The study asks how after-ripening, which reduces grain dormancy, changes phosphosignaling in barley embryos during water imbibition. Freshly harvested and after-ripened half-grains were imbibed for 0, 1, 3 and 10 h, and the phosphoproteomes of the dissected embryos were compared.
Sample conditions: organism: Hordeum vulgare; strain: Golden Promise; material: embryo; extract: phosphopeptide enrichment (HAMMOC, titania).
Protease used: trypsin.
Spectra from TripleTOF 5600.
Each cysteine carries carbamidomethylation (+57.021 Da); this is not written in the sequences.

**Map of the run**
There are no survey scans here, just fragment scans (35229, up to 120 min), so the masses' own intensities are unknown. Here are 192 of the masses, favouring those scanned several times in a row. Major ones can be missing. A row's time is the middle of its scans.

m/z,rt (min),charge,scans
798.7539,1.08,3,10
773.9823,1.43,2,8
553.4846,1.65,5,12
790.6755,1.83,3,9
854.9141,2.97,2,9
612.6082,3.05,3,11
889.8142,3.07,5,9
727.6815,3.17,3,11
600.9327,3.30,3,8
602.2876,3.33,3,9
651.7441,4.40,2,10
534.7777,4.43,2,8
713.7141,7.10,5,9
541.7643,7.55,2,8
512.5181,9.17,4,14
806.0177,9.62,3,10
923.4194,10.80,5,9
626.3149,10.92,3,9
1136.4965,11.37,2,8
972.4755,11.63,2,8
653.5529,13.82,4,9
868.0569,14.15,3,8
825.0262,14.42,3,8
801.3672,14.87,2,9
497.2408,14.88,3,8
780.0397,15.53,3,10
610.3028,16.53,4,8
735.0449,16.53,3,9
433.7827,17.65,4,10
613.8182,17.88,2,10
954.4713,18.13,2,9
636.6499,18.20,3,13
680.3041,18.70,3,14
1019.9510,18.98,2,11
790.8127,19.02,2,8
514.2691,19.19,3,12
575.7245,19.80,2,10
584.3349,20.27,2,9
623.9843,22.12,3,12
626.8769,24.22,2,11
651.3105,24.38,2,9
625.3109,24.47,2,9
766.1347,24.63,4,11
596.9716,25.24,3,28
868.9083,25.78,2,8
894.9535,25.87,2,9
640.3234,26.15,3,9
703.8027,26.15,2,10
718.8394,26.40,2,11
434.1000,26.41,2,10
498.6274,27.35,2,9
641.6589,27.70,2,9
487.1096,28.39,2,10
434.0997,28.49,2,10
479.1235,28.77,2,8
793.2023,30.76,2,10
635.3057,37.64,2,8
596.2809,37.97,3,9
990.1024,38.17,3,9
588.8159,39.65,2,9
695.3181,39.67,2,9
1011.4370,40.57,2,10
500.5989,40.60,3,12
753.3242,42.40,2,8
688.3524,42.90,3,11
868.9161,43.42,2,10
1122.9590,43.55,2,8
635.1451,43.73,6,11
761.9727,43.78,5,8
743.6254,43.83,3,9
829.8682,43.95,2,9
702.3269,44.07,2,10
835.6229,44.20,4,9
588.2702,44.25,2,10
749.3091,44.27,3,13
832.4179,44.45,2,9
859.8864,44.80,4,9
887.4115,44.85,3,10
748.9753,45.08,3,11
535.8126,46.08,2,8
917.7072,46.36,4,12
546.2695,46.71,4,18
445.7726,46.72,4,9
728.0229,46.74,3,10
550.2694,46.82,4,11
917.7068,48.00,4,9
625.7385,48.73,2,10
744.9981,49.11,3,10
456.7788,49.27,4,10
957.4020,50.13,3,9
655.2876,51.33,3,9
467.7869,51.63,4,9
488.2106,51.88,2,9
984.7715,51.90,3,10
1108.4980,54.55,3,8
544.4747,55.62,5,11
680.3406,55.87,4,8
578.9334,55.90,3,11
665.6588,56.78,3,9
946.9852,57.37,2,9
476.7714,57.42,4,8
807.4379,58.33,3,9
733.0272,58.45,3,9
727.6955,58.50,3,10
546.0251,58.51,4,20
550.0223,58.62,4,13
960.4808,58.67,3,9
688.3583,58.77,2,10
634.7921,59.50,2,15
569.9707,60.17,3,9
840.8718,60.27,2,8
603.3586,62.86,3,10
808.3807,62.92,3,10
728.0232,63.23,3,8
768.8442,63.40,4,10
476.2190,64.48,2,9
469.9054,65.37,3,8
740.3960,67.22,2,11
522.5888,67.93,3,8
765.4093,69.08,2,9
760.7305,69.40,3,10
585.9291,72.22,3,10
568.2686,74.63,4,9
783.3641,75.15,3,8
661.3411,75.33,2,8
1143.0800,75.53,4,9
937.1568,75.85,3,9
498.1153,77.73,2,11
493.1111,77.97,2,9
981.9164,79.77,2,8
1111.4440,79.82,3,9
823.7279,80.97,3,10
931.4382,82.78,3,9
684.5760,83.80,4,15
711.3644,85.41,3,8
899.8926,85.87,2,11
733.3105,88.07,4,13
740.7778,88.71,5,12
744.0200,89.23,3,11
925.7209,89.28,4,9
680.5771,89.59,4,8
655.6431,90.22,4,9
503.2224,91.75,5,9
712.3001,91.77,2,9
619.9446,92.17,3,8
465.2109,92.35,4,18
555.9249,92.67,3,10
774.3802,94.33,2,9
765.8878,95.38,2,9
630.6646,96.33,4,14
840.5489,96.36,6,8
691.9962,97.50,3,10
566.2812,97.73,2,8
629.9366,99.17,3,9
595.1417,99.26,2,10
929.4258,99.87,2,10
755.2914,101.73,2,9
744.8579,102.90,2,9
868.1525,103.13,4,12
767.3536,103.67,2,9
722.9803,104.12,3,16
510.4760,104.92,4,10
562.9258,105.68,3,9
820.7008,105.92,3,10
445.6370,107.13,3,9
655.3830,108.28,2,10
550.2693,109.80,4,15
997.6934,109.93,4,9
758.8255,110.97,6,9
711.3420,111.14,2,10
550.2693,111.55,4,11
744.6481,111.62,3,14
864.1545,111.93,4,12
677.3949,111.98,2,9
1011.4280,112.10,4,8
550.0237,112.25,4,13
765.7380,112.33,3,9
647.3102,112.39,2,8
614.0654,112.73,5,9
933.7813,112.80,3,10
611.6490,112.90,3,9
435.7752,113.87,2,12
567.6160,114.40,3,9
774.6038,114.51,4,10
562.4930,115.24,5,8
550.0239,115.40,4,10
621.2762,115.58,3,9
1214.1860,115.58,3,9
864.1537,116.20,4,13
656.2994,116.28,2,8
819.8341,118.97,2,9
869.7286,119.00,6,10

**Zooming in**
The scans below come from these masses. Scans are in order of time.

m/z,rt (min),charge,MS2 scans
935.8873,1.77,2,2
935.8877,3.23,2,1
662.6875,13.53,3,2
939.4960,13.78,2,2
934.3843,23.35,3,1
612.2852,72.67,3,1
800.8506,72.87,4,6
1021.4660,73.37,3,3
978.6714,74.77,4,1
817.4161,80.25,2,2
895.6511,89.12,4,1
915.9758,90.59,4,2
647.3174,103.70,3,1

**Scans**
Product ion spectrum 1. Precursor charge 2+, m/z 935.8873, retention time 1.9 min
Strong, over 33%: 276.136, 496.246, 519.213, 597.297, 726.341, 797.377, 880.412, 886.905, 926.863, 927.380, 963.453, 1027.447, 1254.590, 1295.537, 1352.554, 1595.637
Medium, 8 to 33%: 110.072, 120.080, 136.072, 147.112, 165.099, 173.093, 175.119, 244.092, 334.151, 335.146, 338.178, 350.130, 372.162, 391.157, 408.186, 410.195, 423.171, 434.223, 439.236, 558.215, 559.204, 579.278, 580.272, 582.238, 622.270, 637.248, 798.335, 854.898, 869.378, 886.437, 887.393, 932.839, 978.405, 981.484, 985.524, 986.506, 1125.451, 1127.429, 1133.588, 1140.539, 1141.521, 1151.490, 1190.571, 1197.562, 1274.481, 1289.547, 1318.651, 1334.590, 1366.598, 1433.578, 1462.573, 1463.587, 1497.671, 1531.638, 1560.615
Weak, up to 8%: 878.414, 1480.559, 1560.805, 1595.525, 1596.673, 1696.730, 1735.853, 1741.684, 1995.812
Assigned peaks:
175.119	y1+ +R
338.178	y2+ +Y
439.236	y3+ +T
496.246	y4+ +G
597.297	y5+ +T
726.341	y6+ +E
797.377	y7+ +A
978.405	y8+ +T[Phospho]
1295.537	y11+ +GIM[Oxidation]
1352.554	y12+ +G
1595.637	y14+ +DQ
798.335	y14++
276.136	b2+ +FQ
391.157	b3+ +D
519.213	b4+ +Q
1274.481	b11+
579.278	y5-H2O+
580.272	y5-NH3+
880.412	y8-H3PO4+
1027.447	y9-H3PO4+
1140.539	y10-H3PO4+
1197.562	y11-H3PO4+
1254.590	y12-H3PO4+
1463.587	y13-NH3+
1497.671	y14-H3PO4+
1531.638	y14-CH4SO+
559.204	b5-NH3+
1127.429	b10-H2O+
1334.590	b13-H3PO4+
886.905	precursor-H3PO4++
927.380	precursor-NH3++
244.092	int QD
120.080	imm. F
Match: FQDQGGIM[Oxidation]T[Phospho]AETGTYR
Estimated probability: 99%

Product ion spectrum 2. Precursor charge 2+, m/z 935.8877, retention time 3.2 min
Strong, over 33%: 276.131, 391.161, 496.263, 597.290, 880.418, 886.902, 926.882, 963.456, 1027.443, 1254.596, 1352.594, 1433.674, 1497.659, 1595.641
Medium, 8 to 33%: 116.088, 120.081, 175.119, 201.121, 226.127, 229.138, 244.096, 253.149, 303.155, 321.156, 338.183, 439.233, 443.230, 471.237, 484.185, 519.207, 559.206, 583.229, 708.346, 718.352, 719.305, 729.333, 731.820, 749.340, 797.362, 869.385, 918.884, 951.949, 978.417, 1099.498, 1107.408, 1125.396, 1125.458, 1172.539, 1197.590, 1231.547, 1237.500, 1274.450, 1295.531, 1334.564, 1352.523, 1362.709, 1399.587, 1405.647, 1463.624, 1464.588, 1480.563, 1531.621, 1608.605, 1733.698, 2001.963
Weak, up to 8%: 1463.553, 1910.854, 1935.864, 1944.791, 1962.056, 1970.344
The same precursor as scan 1. The peaks in common include that scan's b2+, b3+, y1+, y2+, y3+, y5+, y11+ and y14+.
Assigned peaks:
175.119	y1+ +R
338.183	y2+ +Y
439.233	y3+ +T
597.290	y5+ +TG
1295.531	y11+
1595.641	y14+ +DQG
276.131	b2+ +FQ
391.161	b3+ +D
321.156	y2-NH3+
880.418	y8-H3PO4+
1027.443	y9-H3PO4+
1107.408	y9-H2O+
1254.596	y12-H3PO4+
1497.659	y14-H3PO4+
749.340	y14-H3PO4++
559.206	b5-NH3+
1334.564	b13-H3PO4+
886.902	precursor-H3PO4++
926.882	precursor-H2O++
120.081	imm. F
Match: FQDQGGIM[Oxidation]T[Phospho]AETGTYR
Estimated probability: 90%
Runners-up: FQDQGGIM[Oxidation]TAET[Phospho]GTYR 5%
The site of the modification is ambiguous.

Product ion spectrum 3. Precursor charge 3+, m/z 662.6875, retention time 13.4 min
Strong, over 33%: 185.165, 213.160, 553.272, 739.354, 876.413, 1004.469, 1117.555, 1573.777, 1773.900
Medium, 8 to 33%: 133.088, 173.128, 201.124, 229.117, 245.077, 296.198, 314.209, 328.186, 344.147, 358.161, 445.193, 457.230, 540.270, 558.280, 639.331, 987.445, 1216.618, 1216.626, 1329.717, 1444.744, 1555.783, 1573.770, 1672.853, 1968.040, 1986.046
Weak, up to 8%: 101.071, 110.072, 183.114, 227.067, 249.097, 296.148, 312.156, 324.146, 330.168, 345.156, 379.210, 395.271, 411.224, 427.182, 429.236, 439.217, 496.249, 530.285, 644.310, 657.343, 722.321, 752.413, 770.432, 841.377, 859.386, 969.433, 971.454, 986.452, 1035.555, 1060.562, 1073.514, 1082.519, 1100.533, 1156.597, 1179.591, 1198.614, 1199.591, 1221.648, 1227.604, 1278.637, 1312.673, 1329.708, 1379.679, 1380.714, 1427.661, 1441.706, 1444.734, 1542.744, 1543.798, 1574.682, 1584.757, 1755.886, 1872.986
Assigned peaks:
496.249	y4+
553.272	y5+ +G
739.354	y6+ +W
876.413	y7+ +H
1004.469	y8+ +Q
1117.555	y9+ +L
1216.626	y10+ +V
1329.708	y11+ +I
1444.734	y12+ +D
1573.777	y13+ +E
1672.853	y14+ +V
1773.900	y15+ +T
213.160	b2+ +LV
314.209	b3+ +T
657.343	b6+ +VED
770.432	b7+ +I
722.321	y6-NH3+
859.386	y7-NH3+
986.452	y8-H2O+
987.445	y8-NH3+
1100.533	y9-NH3+
1198.614	y10-H2O+
1199.591	y10-NH3+
1312.673	y11-NH3+
1555.783	y13-H2O+
1755.886	y15-H2O+
296.198	b3-H2O+
395.271	b4-H2O+
639.331	b6-H2O+
752.413	b7-H2O+
185.165	a2+
1986.046	precursor+
173.128	int VT-CO
183.114	int VT-H2O
201.124	int VT
227.067	int ED-H2O
229.117	int VE
245.077	int ED
312.156	int TVE-H2O
324.146	int HW
328.186	int DIV
330.168	int TVE
344.147	int VED
345.156	int WGT
358.161	int EDI
379.210	int LQH
429.236	int VTVE
445.193	int TVED
457.230	int VEDI
101.071	imm. Q
110.072	imm. H
Match: LVTVEDIVLQHWGTYGR
Estimated probability: 99%

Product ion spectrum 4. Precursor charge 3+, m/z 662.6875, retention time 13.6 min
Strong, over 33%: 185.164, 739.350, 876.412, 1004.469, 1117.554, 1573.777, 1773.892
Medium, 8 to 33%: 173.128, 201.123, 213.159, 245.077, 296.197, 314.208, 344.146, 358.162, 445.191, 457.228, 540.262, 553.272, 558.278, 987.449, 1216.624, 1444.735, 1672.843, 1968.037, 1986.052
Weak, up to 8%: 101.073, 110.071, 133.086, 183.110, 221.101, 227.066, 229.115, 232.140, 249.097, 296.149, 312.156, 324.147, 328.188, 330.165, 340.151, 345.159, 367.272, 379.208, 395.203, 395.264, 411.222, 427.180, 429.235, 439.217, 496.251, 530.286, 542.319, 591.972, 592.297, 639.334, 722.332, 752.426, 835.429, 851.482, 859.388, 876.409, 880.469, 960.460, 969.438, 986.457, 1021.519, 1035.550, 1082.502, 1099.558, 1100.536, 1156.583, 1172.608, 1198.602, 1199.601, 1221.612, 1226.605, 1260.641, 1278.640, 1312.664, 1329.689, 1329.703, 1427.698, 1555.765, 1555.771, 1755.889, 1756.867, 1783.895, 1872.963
The same precursor as scan 3 and at about the same time. Recurring here: that scan's y8+, y9+, y10+, y11+, y12+, y13+, y14+ and y15+.
Assigned peaks:
232.140	y2+ +GR
395.203	y3+ +Y
496.251	y4+ +T
553.272	y5+ +G
739.350	y6+ +W
876.412	y7+ +H
1004.469	y8+ +Q
1117.554	y9+ +L
1216.624	y10+ +V
1329.703	y11+ +I
1444.735	y12+ +D
1573.777	y13+ +E
1672.843	y14+ +V
1773.892	y15+ +T
591.972	y15+++
1872.963	y16+ +V
213.159	b2+ +LV
314.208	b3+ +T
542.319	b5+ +VE
722.332	y6-NH3+
859.388	y7-NH3+
986.457	y8-H2O+
987.449	y8-NH3+
1100.536	y9-NH3+
1198.602	y10-H2O+
1199.601	y10-NH3+
1427.698	y12-NH3+
1555.765	y13-H2O+
1755.889	y15-H2O+
1756.867	y15-NH3+
296.197	b3-H2O+
395.264	b4-H2O+
639.334	b6-H2O+
752.426	b7-H2O+
851.482	b8-H2O+
185.164	a2+
1986.052	precursor+
173.128	int VT-CO
201.123	int VT
227.066	int ED-H2O
245.077	int ED
296.149	int HW-CO
312.156	int TVE-H2O
324.147	int HW
328.188	int DIV
330.165	int TVE
340.151	int EDI-H2O
344.146	int VED
358.162	int EDI
379.208	int LQH
429.235	int VTVE
445.191	int TVED
457.228	int VEDI
110.071	imm. H
Match: LVTVEDIVLQHWGTYGR
Estimated probability: 99%

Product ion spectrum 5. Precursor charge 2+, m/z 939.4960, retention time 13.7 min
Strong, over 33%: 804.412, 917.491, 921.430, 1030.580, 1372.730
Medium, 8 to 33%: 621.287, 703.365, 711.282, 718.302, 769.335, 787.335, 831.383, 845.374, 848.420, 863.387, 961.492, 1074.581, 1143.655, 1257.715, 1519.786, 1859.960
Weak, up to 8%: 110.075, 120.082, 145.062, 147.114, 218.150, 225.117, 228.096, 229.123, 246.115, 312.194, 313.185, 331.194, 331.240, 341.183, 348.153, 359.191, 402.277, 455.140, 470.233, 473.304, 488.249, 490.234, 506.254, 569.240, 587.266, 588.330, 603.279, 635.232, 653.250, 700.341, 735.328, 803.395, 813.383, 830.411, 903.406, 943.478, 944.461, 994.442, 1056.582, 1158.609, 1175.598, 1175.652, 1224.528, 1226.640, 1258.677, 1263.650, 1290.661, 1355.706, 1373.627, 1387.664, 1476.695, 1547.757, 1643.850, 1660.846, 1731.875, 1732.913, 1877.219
Assigned peaks:
147.114	y1+ +K
218.150	y2+ +A
331.240	y3+ +L
402.277	y4+ +A
473.304	y5+ +A
588.330	y6+ +D
703.365	y7+ +D
804.412	y8+ +T
917.491	y9+ +I
1030.580	y10+ +L
1143.655	y11+ +I
1257.715	y12+ +N
1372.730	y13+ +D
1519.786	y14+ +F
145.062	b2+ +SG
359.191	b4+ +TL
506.254	b5+ +F
621.287	b6+ +D
735.328	b7+ +N
848.420	b8+ +I
961.492	b9+ +L
1074.581	b10+ +I
1175.652	b11+ +T
1290.661	b12+ +D
1476.695	b14+ +DA
1547.757	b15+ +A
1660.846	b16+ +L
1731.875	b17+ +A
1355.706	y13-NH3+
228.096	b3-H2O+
341.183	b4-H2O+
488.249	b5-H2O+
603.279	b6-H2O+
718.302	b7-NH3+
830.411	b8-H2O+
831.383	b8-NH3+
943.478	b9-H2O+
944.461	b9-NH3+
1056.582	b10-H2O+
1158.609	b11-NH3+
1387.664	b13-H2O+
331.194	a4+
120.082	imm. F
Match: SGTLFDNILITDDAALAK
Estimated probability: 99%

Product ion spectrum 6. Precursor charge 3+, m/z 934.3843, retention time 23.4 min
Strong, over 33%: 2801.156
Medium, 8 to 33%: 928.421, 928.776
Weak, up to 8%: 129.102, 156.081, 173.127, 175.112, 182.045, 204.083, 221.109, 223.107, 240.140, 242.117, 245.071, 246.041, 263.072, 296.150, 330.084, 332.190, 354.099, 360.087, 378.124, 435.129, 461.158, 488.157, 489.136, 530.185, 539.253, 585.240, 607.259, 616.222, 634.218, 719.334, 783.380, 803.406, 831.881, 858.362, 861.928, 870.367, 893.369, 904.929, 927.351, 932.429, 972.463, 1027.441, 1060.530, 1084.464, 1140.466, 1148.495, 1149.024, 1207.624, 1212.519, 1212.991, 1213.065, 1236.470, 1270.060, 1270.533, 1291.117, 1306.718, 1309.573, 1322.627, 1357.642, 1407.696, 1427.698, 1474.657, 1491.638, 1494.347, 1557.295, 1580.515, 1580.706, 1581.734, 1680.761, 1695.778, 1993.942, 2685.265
Assigned peaks:
803.406	y7+
932.429	y8+ +E
1060.530	y9+ +K
1207.624	y10+ +F
1322.627	y11+ +D
1580.706	y13+ +EE
1695.778	y14+ +D
904.929	y15++ +L
1084.464	y18++ +DDE
1148.495	y19++ +Q
1212.519	y21++ +GA
1270.060	y22++ +D
263.072	b2+ +DM[Oxidation]
634.218	b6+
360.087	b3-H2O+
2801.156	precursor+
Match: DM[Oxidation]DGAQDDELDEEDFKEEQNSVAR
Estimated probability: 99%

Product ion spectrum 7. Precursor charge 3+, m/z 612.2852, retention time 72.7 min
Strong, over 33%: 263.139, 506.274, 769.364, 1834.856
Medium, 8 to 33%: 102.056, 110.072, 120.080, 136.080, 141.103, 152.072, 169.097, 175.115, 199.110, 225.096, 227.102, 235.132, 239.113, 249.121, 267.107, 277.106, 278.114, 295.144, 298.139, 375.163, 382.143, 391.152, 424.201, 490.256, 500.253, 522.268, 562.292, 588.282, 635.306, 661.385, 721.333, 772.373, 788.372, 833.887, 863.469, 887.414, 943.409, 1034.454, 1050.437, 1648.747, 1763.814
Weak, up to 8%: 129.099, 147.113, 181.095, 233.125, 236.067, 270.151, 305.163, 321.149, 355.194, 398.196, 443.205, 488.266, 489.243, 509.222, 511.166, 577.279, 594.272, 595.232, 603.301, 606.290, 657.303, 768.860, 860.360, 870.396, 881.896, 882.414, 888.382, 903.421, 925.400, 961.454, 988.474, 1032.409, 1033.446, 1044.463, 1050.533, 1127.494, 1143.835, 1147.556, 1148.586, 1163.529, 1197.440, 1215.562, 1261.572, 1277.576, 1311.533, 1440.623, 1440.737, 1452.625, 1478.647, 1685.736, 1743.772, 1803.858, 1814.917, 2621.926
Assigned peaks:
506.274	y4+
635.306	y5+ +E
772.373	y6+ +H
887.414	y7+ +D
1034.454	y8+ +F
1147.556	y9+ +L
1261.572	y10+ +N
769.364	y12++ +P[Oxidation]Y
833.887	y13++ +E
1763.814	y14+ +P
882.414	y14++
169.097	b2+ +AP
298.139	b3+ +E
305.163	y2-NH3+
488.266	y4-H2O+
489.243	y4-NH3+
509.222	y8-NH3++
1648.747	y13-H2O+
141.103	a2+
606.290	precursor-H2O+++
102.056	imm. E
110.072	imm. H
120.080	imm. F
Match: APEP[Oxidation]YNLFDHEPSFR
Estimated probability: 70%

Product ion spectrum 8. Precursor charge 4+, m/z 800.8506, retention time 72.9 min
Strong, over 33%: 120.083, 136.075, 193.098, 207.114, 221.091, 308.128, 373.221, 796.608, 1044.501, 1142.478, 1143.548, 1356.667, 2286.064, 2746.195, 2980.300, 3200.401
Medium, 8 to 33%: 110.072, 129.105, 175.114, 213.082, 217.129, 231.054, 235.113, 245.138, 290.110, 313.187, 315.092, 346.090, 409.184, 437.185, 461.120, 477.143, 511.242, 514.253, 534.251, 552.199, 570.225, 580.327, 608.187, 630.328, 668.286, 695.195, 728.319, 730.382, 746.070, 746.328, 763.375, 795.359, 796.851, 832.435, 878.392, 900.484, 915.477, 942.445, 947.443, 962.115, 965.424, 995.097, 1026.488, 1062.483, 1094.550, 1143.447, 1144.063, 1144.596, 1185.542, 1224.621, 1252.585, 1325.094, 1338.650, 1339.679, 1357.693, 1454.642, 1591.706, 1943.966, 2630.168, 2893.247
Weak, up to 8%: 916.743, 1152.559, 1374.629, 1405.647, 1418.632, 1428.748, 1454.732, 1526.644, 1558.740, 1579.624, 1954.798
Assigned peaks:
373.221	y3+ +PTR
1142.478	y10+
1454.642	y13+ +PSK
942.445	y17++
2286.064	y21+
1143.548	y21++
2746.195	y25+
2893.247	y26+ +F
2980.300	y27+ +S
221.091	b2+ +GY
308.128	b3+ +S
570.225	b5+ +FD
630.328	y6-H3PO4+
947.443	y9-H3PO4+
1044.501	y10-H3PO4+
1356.667	y13-H3PO4+
1943.966	y19-H3PO4+
1094.550	y21-H3PO4++
290.110	b3-H2O+
437.185	b4-H2O+
552.199	b5-H2O+
193.098	a2+
796.608	precursor-NH3++++
3200.401	precursor+
313.187	int KPS
346.090	int DDD
461.120	int DDDD
120.083	imm. F
136.075	imm. Y
Match: GYSFDDDDPFGTGPFKPSKPSTETSS[Phospho]PTR
Estimated probability: 50%
Runners-up: GYSFDDDDPFGTGPFKPSKPSTETS[Phospho]SPTR 20%; GYSFDDDDPFGTGPFKPSKPSTET[Phospho]SSPTR 20%
The site of the modification is ambiguous.

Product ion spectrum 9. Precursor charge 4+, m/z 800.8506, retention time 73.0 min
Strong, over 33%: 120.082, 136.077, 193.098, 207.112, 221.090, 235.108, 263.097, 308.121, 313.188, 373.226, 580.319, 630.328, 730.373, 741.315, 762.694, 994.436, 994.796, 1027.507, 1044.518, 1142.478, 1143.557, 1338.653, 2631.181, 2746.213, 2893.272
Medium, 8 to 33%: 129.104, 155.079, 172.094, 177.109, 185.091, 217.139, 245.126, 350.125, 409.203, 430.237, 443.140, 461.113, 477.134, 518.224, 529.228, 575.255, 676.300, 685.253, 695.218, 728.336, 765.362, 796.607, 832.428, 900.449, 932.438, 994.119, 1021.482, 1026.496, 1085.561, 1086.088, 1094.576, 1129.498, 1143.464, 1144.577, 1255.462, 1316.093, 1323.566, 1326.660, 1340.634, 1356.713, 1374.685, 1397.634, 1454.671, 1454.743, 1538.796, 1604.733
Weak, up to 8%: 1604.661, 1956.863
Assigned peaks:
373.226	y3+ +PTR
1142.478	y10+
1454.671	y13+ +PSK
1021.482	y19++
1143.557	y21++ +PF
762.694	y21+++
2631.181	y24+ +DDD
1316.093	y24++
2746.213	y25+ +D
2893.272	y26+ +F
994.119	y27+++ +S
221.090	b2+ +GY
308.121	b3+ +S
685.253	b6+ +FDD
630.328	y6-H3PO4+
1044.518	y10-H3PO4+
1094.576	y21-H3PO4++
193.098	a2+
796.607	precursor-NH3++++
207.112	int SF-CO
235.108	int SF
313.188	int KPS
120.082	imm. F
136.077	imm. Y
Match: GYSFDDDDPFGTGPFKPSKPSTETSS[Phospho]PTR
Estimated probability: 50%
Runners-up: GYSFDDDDPFGTGPFKPSKPSTETS[Phospho]SPTR 20%; GYSFDDDDPFGTGPFKPSKPSTET[Phospho]SSPTR 15%
The site of the modification is ambiguous.

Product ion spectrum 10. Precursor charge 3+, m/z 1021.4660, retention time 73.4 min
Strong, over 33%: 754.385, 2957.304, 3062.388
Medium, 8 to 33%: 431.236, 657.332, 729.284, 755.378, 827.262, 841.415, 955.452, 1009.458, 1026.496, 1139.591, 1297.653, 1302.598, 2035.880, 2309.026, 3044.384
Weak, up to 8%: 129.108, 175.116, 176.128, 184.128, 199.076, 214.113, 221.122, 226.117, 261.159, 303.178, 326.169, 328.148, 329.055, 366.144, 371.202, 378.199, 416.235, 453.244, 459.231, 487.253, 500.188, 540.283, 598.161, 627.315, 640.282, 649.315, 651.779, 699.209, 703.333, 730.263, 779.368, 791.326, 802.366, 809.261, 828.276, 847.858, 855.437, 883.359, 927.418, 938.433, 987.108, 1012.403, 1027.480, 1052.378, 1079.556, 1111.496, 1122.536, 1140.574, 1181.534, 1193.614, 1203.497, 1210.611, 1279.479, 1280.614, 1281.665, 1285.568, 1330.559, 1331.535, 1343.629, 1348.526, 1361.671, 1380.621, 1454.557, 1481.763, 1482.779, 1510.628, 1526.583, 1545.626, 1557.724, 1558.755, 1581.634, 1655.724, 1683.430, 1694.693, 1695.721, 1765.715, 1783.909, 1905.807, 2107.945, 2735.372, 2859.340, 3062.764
Assigned peaks:
175.116	y1+ +R
303.178	y2+ +Q
431.236	y3+ +Q
657.332	y5+ +PE
754.385	y6+ +P
841.415	y7+ +S
955.452	y8+ +N
1026.496	y9+ +A
1139.591	y10+ +L
1210.611	y11+ +A
1297.653	y12+ +S
1481.763	y14+ +LA
1783.909	y18+
329.055	b2+ +M[Oxidation]T[Phospho]
598.161	b5+ +PGD
699.209	b6+ +T
827.262	b8+ +GA
1052.378	b10+ +PQ
1279.479	b12+ +QV
1581.634	b16+
1694.693	b17+ +L
1765.715	b18+ +A
2107.945	b22+
2309.026	b24+ +NS
938.433	y8-NH3+
1009.458	y9-NH3+
1122.536	y10-NH3+
1193.614	y11-NH3+
1280.614	y12-NH3+
500.188	b5-H3PO4+
729.284	b8-H3PO4+
809.261	b8-H2O+
1181.534	b12-H3PO4+
1348.526	b13-H2O+
1905.807	b20-H2O+
3062.388	precursor+
226.117	int PQ
453.244	int PQQV
Match: M[Oxidation]T[Phospho]PGDTGAPQQVSSGALASALANSPPEQQR
Estimated probability: 99%

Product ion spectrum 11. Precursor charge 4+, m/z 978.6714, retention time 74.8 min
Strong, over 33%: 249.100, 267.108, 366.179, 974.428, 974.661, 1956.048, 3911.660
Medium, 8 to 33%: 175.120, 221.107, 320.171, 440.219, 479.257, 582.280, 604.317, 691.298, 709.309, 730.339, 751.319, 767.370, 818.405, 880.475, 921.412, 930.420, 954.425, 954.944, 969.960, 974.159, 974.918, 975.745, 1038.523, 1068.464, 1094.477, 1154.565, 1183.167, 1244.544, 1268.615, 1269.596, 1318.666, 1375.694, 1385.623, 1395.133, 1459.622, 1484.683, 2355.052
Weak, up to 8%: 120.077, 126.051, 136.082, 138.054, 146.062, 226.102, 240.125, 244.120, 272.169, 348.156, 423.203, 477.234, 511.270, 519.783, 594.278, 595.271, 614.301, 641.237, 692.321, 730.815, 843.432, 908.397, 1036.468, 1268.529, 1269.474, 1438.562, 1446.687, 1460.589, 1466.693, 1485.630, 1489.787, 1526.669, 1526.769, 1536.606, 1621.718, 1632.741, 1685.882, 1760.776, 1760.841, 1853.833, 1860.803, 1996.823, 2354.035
Assigned peaks:
175.120	y1+ +R
604.317	y4+ +KWD
767.370	y5+ +Y
880.475	y6+ +I
1038.523	y8+ +GT
1268.615	y10+ +DD
692.321	y11++ +D
1484.683	y12+ +T
1760.776	y14+ +EF
2355.052	y20+
1068.464	y27+++
267.108	b2+ +EH
366.179	b3+ +V
479.257	b4+ +I
594.278	b5+ +D
709.309	b6+ +D
921.412	b8+ +PD
249.100	b2-H2O+
691.298	b6-H2O+
595.271	b10-NH3++
1459.622	b13-H3PO4+
730.339	b13-H3PO4++
974.159	precursor-H2O++++
974.428	precursor-NH3++++
3911.660	precursor+
Match: EHVIDDPDERPSS[Phospho]PPDGVEEFTDDDGTIYKWDR
Estimated probability: 75%
Runners-up: EHVIDDPDERPS[Phospho]SPPDGVEEFTDDDGTIYKWDR 20%
The site of the modification is ambiguous.

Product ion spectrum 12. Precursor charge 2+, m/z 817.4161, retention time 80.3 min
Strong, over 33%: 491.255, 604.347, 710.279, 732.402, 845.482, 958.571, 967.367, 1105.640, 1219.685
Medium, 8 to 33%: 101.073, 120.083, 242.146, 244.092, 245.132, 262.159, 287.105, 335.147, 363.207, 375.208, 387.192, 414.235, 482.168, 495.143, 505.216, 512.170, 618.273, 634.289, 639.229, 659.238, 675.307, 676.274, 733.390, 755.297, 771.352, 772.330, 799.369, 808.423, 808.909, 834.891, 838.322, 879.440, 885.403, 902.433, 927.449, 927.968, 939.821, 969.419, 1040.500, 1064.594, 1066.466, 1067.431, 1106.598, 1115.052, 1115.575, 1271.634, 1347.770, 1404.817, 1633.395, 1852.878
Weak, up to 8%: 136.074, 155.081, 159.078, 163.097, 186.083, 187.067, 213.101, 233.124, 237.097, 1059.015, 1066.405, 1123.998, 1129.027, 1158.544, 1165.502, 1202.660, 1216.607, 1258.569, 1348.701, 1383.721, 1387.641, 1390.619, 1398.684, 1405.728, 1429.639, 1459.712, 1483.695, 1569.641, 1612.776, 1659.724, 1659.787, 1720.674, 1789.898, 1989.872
Assigned peaks:
491.255	y4+
604.347	y5+ +L
732.402	y6+ +Q
845.482	y7+ +I
958.571	y8+ +L
1105.640	y9+ +F
1219.685	y10+ +N
676.274	b6+
902.433	b8+ +LI
1271.634	b11+ +QLQ
1459.712	b13+ +TS
414.235	y7-H2O++
1202.660	y10-NH3+
512.170	b5-NH3+
659.238	b6-NH3+
771.352	b7-H2O+
772.330	b7-NH3+
885.403	b8-NH3+
808.423	precursor-H2O++
808.909	precursor-NH3++
101.073	imm. Q
120.083	imm. F
Match: NN[Deamidated]GQNFLIQLQTSR
Estimated probability: 90%
Runners-up: N[Deamidated]NGQNFLIQLQTSR 5%
The site of the modification is ambiguous.

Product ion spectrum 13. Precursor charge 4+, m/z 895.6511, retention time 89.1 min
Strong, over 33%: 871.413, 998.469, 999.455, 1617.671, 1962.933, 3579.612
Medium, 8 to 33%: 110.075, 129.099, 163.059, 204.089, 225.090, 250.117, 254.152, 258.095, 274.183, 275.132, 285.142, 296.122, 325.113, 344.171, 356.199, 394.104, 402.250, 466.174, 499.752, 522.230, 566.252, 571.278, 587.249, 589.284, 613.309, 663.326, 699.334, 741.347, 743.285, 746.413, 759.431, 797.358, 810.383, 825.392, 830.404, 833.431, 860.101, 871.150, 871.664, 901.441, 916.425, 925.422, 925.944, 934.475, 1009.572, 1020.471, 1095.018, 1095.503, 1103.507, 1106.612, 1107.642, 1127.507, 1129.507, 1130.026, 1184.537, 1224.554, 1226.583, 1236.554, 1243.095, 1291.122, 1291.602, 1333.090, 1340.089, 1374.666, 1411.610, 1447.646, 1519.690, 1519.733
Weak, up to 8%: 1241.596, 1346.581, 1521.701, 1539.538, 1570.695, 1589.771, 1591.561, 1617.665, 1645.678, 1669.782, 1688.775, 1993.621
Assigned peaks:
274.183	y2+ +VR
402.250	y3+ +Q
663.326	y5+ +M[Oxidation]N
810.383	y6+ +F
1127.507	y9+ +ETS
1224.554	y10+ +P
1617.665	y13+ +PES[Phospho]
1340.089	y22++
1447.646	y25++ +SGA
589.284	b6+
830.404	b9+ +PSG
901.441	b10+ +A
998.469	b11+ +P
499.752	b11++
925.422	b18++
1962.933	b19+ +L
1095.018	b21++ +PE
833.431	y7-CH4SO+
934.475	y8-CH4SO+
1519.690	y13-H3PO4+
571.278	b6-H2O+
916.425	b18-H2O++
1129.507	b22-H3PO4++
1333.090	b25-H2O++
871.150	precursor-H3PO4++++
394.104	int PES[Phospho]
Match: HHVGSAPSGAPFESHFGFLPES[Phospho]PETSFM[Oxidation]NQVR
Estimated probability: 90%

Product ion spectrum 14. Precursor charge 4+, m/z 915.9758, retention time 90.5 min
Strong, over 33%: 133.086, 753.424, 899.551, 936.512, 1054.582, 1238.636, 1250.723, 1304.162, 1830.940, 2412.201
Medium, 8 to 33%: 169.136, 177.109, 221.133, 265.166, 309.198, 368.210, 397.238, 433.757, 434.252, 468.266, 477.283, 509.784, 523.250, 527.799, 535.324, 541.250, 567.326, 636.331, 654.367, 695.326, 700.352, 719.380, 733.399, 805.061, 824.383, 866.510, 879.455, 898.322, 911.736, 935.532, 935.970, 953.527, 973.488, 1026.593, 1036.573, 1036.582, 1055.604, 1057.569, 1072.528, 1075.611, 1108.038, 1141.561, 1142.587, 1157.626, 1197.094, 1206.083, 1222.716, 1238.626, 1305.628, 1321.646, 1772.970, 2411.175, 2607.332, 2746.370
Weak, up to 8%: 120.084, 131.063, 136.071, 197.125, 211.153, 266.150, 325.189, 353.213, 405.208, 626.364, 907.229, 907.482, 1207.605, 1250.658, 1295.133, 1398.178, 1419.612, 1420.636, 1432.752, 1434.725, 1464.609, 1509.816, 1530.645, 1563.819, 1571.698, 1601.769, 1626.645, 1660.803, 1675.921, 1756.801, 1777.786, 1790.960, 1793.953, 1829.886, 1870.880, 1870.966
Assigned peaks:
700.352	y6+
973.488	y9+ +SSV
1238.636	y12+ +PPA
1660.803	y15+ +LQT[Phospho]
1870.966	y17+ +PI
935.970	y17++
1072.528	y20++ +DGT
1108.038	y21++ +A
2411.175	y23+ +PV
1206.083	y23++
2607.332	y25+ +PV
1304.162	y25++
1398.178	y27++ +ST
567.326	b5+
654.367	b6+ +S
753.424	b7+ +V
866.510	b8+ +L
433.757	b8++
953.527	b9+ +S
477.283	b9++
1054.582	b10+ +T
527.799	b10++
1250.723	b12+ +PV
1790.960	b18+
1675.921	y16-H3PO4+
1197.094	y23-H2O++
1295.133	y25-H2O++
368.210	b7-H2O++
935.532	b9-H2O+
936.512	b9-NH3+
468.266	b9-H2O++
1036.582	b10-H2O+
1772.970	b18-H2O+
626.364	a6+
1026.593	a10+
1222.716	a12+
911.736	precursor-NH3++++
1830.940	precursor++
266.150	int PPA
Match: RVPDVSVLSTPVPVADGTPILQT[Phospho]PPASSVHESVTK
Estimated probability: 90%

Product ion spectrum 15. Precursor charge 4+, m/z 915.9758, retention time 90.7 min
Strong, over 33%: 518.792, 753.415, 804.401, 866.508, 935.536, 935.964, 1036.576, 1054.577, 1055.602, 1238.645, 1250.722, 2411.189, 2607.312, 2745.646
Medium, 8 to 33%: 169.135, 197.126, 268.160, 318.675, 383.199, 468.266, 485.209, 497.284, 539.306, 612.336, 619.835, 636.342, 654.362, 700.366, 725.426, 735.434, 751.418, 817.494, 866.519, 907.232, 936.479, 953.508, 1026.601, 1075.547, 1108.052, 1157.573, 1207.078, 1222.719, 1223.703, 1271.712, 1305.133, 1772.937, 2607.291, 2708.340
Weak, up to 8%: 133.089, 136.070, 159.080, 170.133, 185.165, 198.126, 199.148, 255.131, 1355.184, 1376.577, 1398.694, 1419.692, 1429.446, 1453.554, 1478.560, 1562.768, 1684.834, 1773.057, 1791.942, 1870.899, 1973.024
Same precursor as scan 14 and at about the same time. The peaks in common include that scan's b10+, b12+, y6+, y12+, y17++, y21++, y23+ and y25+.
Assigned peaks:
700.366	y6+
1238.645	y12+
1870.899	y17+
935.964	y17++
1108.052	y21++
1157.573	y22++ +V
2411.189	y23+ +P
804.401	y23+++
2607.312	y25+ +PV
2708.340	y26+ +T
468.266	b4+
654.362	b6+ +VS
753.415	b7+ +V
866.508	b8+ +L
1054.577	b10+ +ST
1250.722	b12+ +PV
636.342	b6-H2O+
318.675	b6-H2O++
935.536	b9-H2O+
1036.576	b10-H2O+
518.792	b10-H2O++
1772.937	b18-H2O+
1026.601	a10+
1222.719	a12+
Match: RVPDVSVLSTPVPVADGTPILQT[Phospho]PPASSVHESVTK
Estimated probability: 80%
Runners-up: RVPDVSVLSTPVPVADGT[Phospho]PILQTPPASSVHESVTK 10%
The site of the modification is ambiguous.

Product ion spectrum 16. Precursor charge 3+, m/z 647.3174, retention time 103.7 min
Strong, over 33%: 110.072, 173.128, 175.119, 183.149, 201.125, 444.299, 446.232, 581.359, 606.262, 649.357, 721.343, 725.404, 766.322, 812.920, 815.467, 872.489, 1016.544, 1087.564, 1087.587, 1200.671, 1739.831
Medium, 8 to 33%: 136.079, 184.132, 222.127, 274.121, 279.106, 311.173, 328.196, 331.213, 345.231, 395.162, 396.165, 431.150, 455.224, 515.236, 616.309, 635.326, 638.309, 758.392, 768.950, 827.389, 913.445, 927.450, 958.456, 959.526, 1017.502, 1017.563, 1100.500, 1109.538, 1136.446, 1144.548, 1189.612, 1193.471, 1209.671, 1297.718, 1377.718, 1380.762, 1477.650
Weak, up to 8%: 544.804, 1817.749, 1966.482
Assigned peaks:
175.119	y1+ +R
345.231	y3+ +GL
444.299	y4+ +V
581.359	y5+ +H
815.467	y7+ +PH
872.489	y8+ +G
959.526	y9+ +S
1016.544	y10+ +G
1087.587	y11+ +A
1200.671	y12+ +I
1297.718	y13+ +P
649.357	y13++
1739.831	y17+
201.125	b2+ +SI
328.196	y3-NH3+
1380.762	y14-H2O+
173.128	a2+
110.072	imm. H
Match: SISS[Phospho]STPIAGSGPHHVGLR
Estimated probability: 40%
Runners-up: SIS[Phospho]SSTPIAGSGPHHVGLR 30%; SISSST[Phospho]PIAGSGPHHVGLR 10%; SISSS[Phospho]TPIAGSGPHHVGLR 10%
The site of the modification is ambiguous.

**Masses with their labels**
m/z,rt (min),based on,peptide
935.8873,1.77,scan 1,FQDQGGIM[Oxidation]T[Phospho]AETGTYR
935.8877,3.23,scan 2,FQDQGGIM[Oxidation]T[Phospho]AETGTYR (site uncertain)
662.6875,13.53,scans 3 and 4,LVTVEDIVLQHWGTYGR
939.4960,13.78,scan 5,SGTLFDNILITDDAALAK
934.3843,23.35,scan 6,DM[Oxidation]DGAQDDELDEEDFKEEQNSVAR
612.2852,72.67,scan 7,APEP[Oxidation]YNLFDHEPSFR (uncertain)
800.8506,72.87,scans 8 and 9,GYSFDDDDPFGTGPFKPSKPSTETSS[Phospho]PTR (site uncertain)
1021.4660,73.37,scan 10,M[Oxidation]T[Phospho]PGDTGAPQQVSSGALASALANSPPEQQR
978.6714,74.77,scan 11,EHVIDDPDERPSS[Phospho]PPDGVEEFTDDDGTIYKWDR (site uncertain)
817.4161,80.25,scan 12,NN[Deamidated]GQNFLIQLQTSR (site uncertain)
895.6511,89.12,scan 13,HHVGSAPSGAPFESHFGFLPES[Phospho]PETSFM[Oxidation]NQVR
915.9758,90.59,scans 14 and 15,RVPDVSVLSTPVPVADGTPILQT[Phospho]PPASSVHESVTK
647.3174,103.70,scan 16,SISS[Phospho]STPIAGSGPHHVGLR (site uncertain)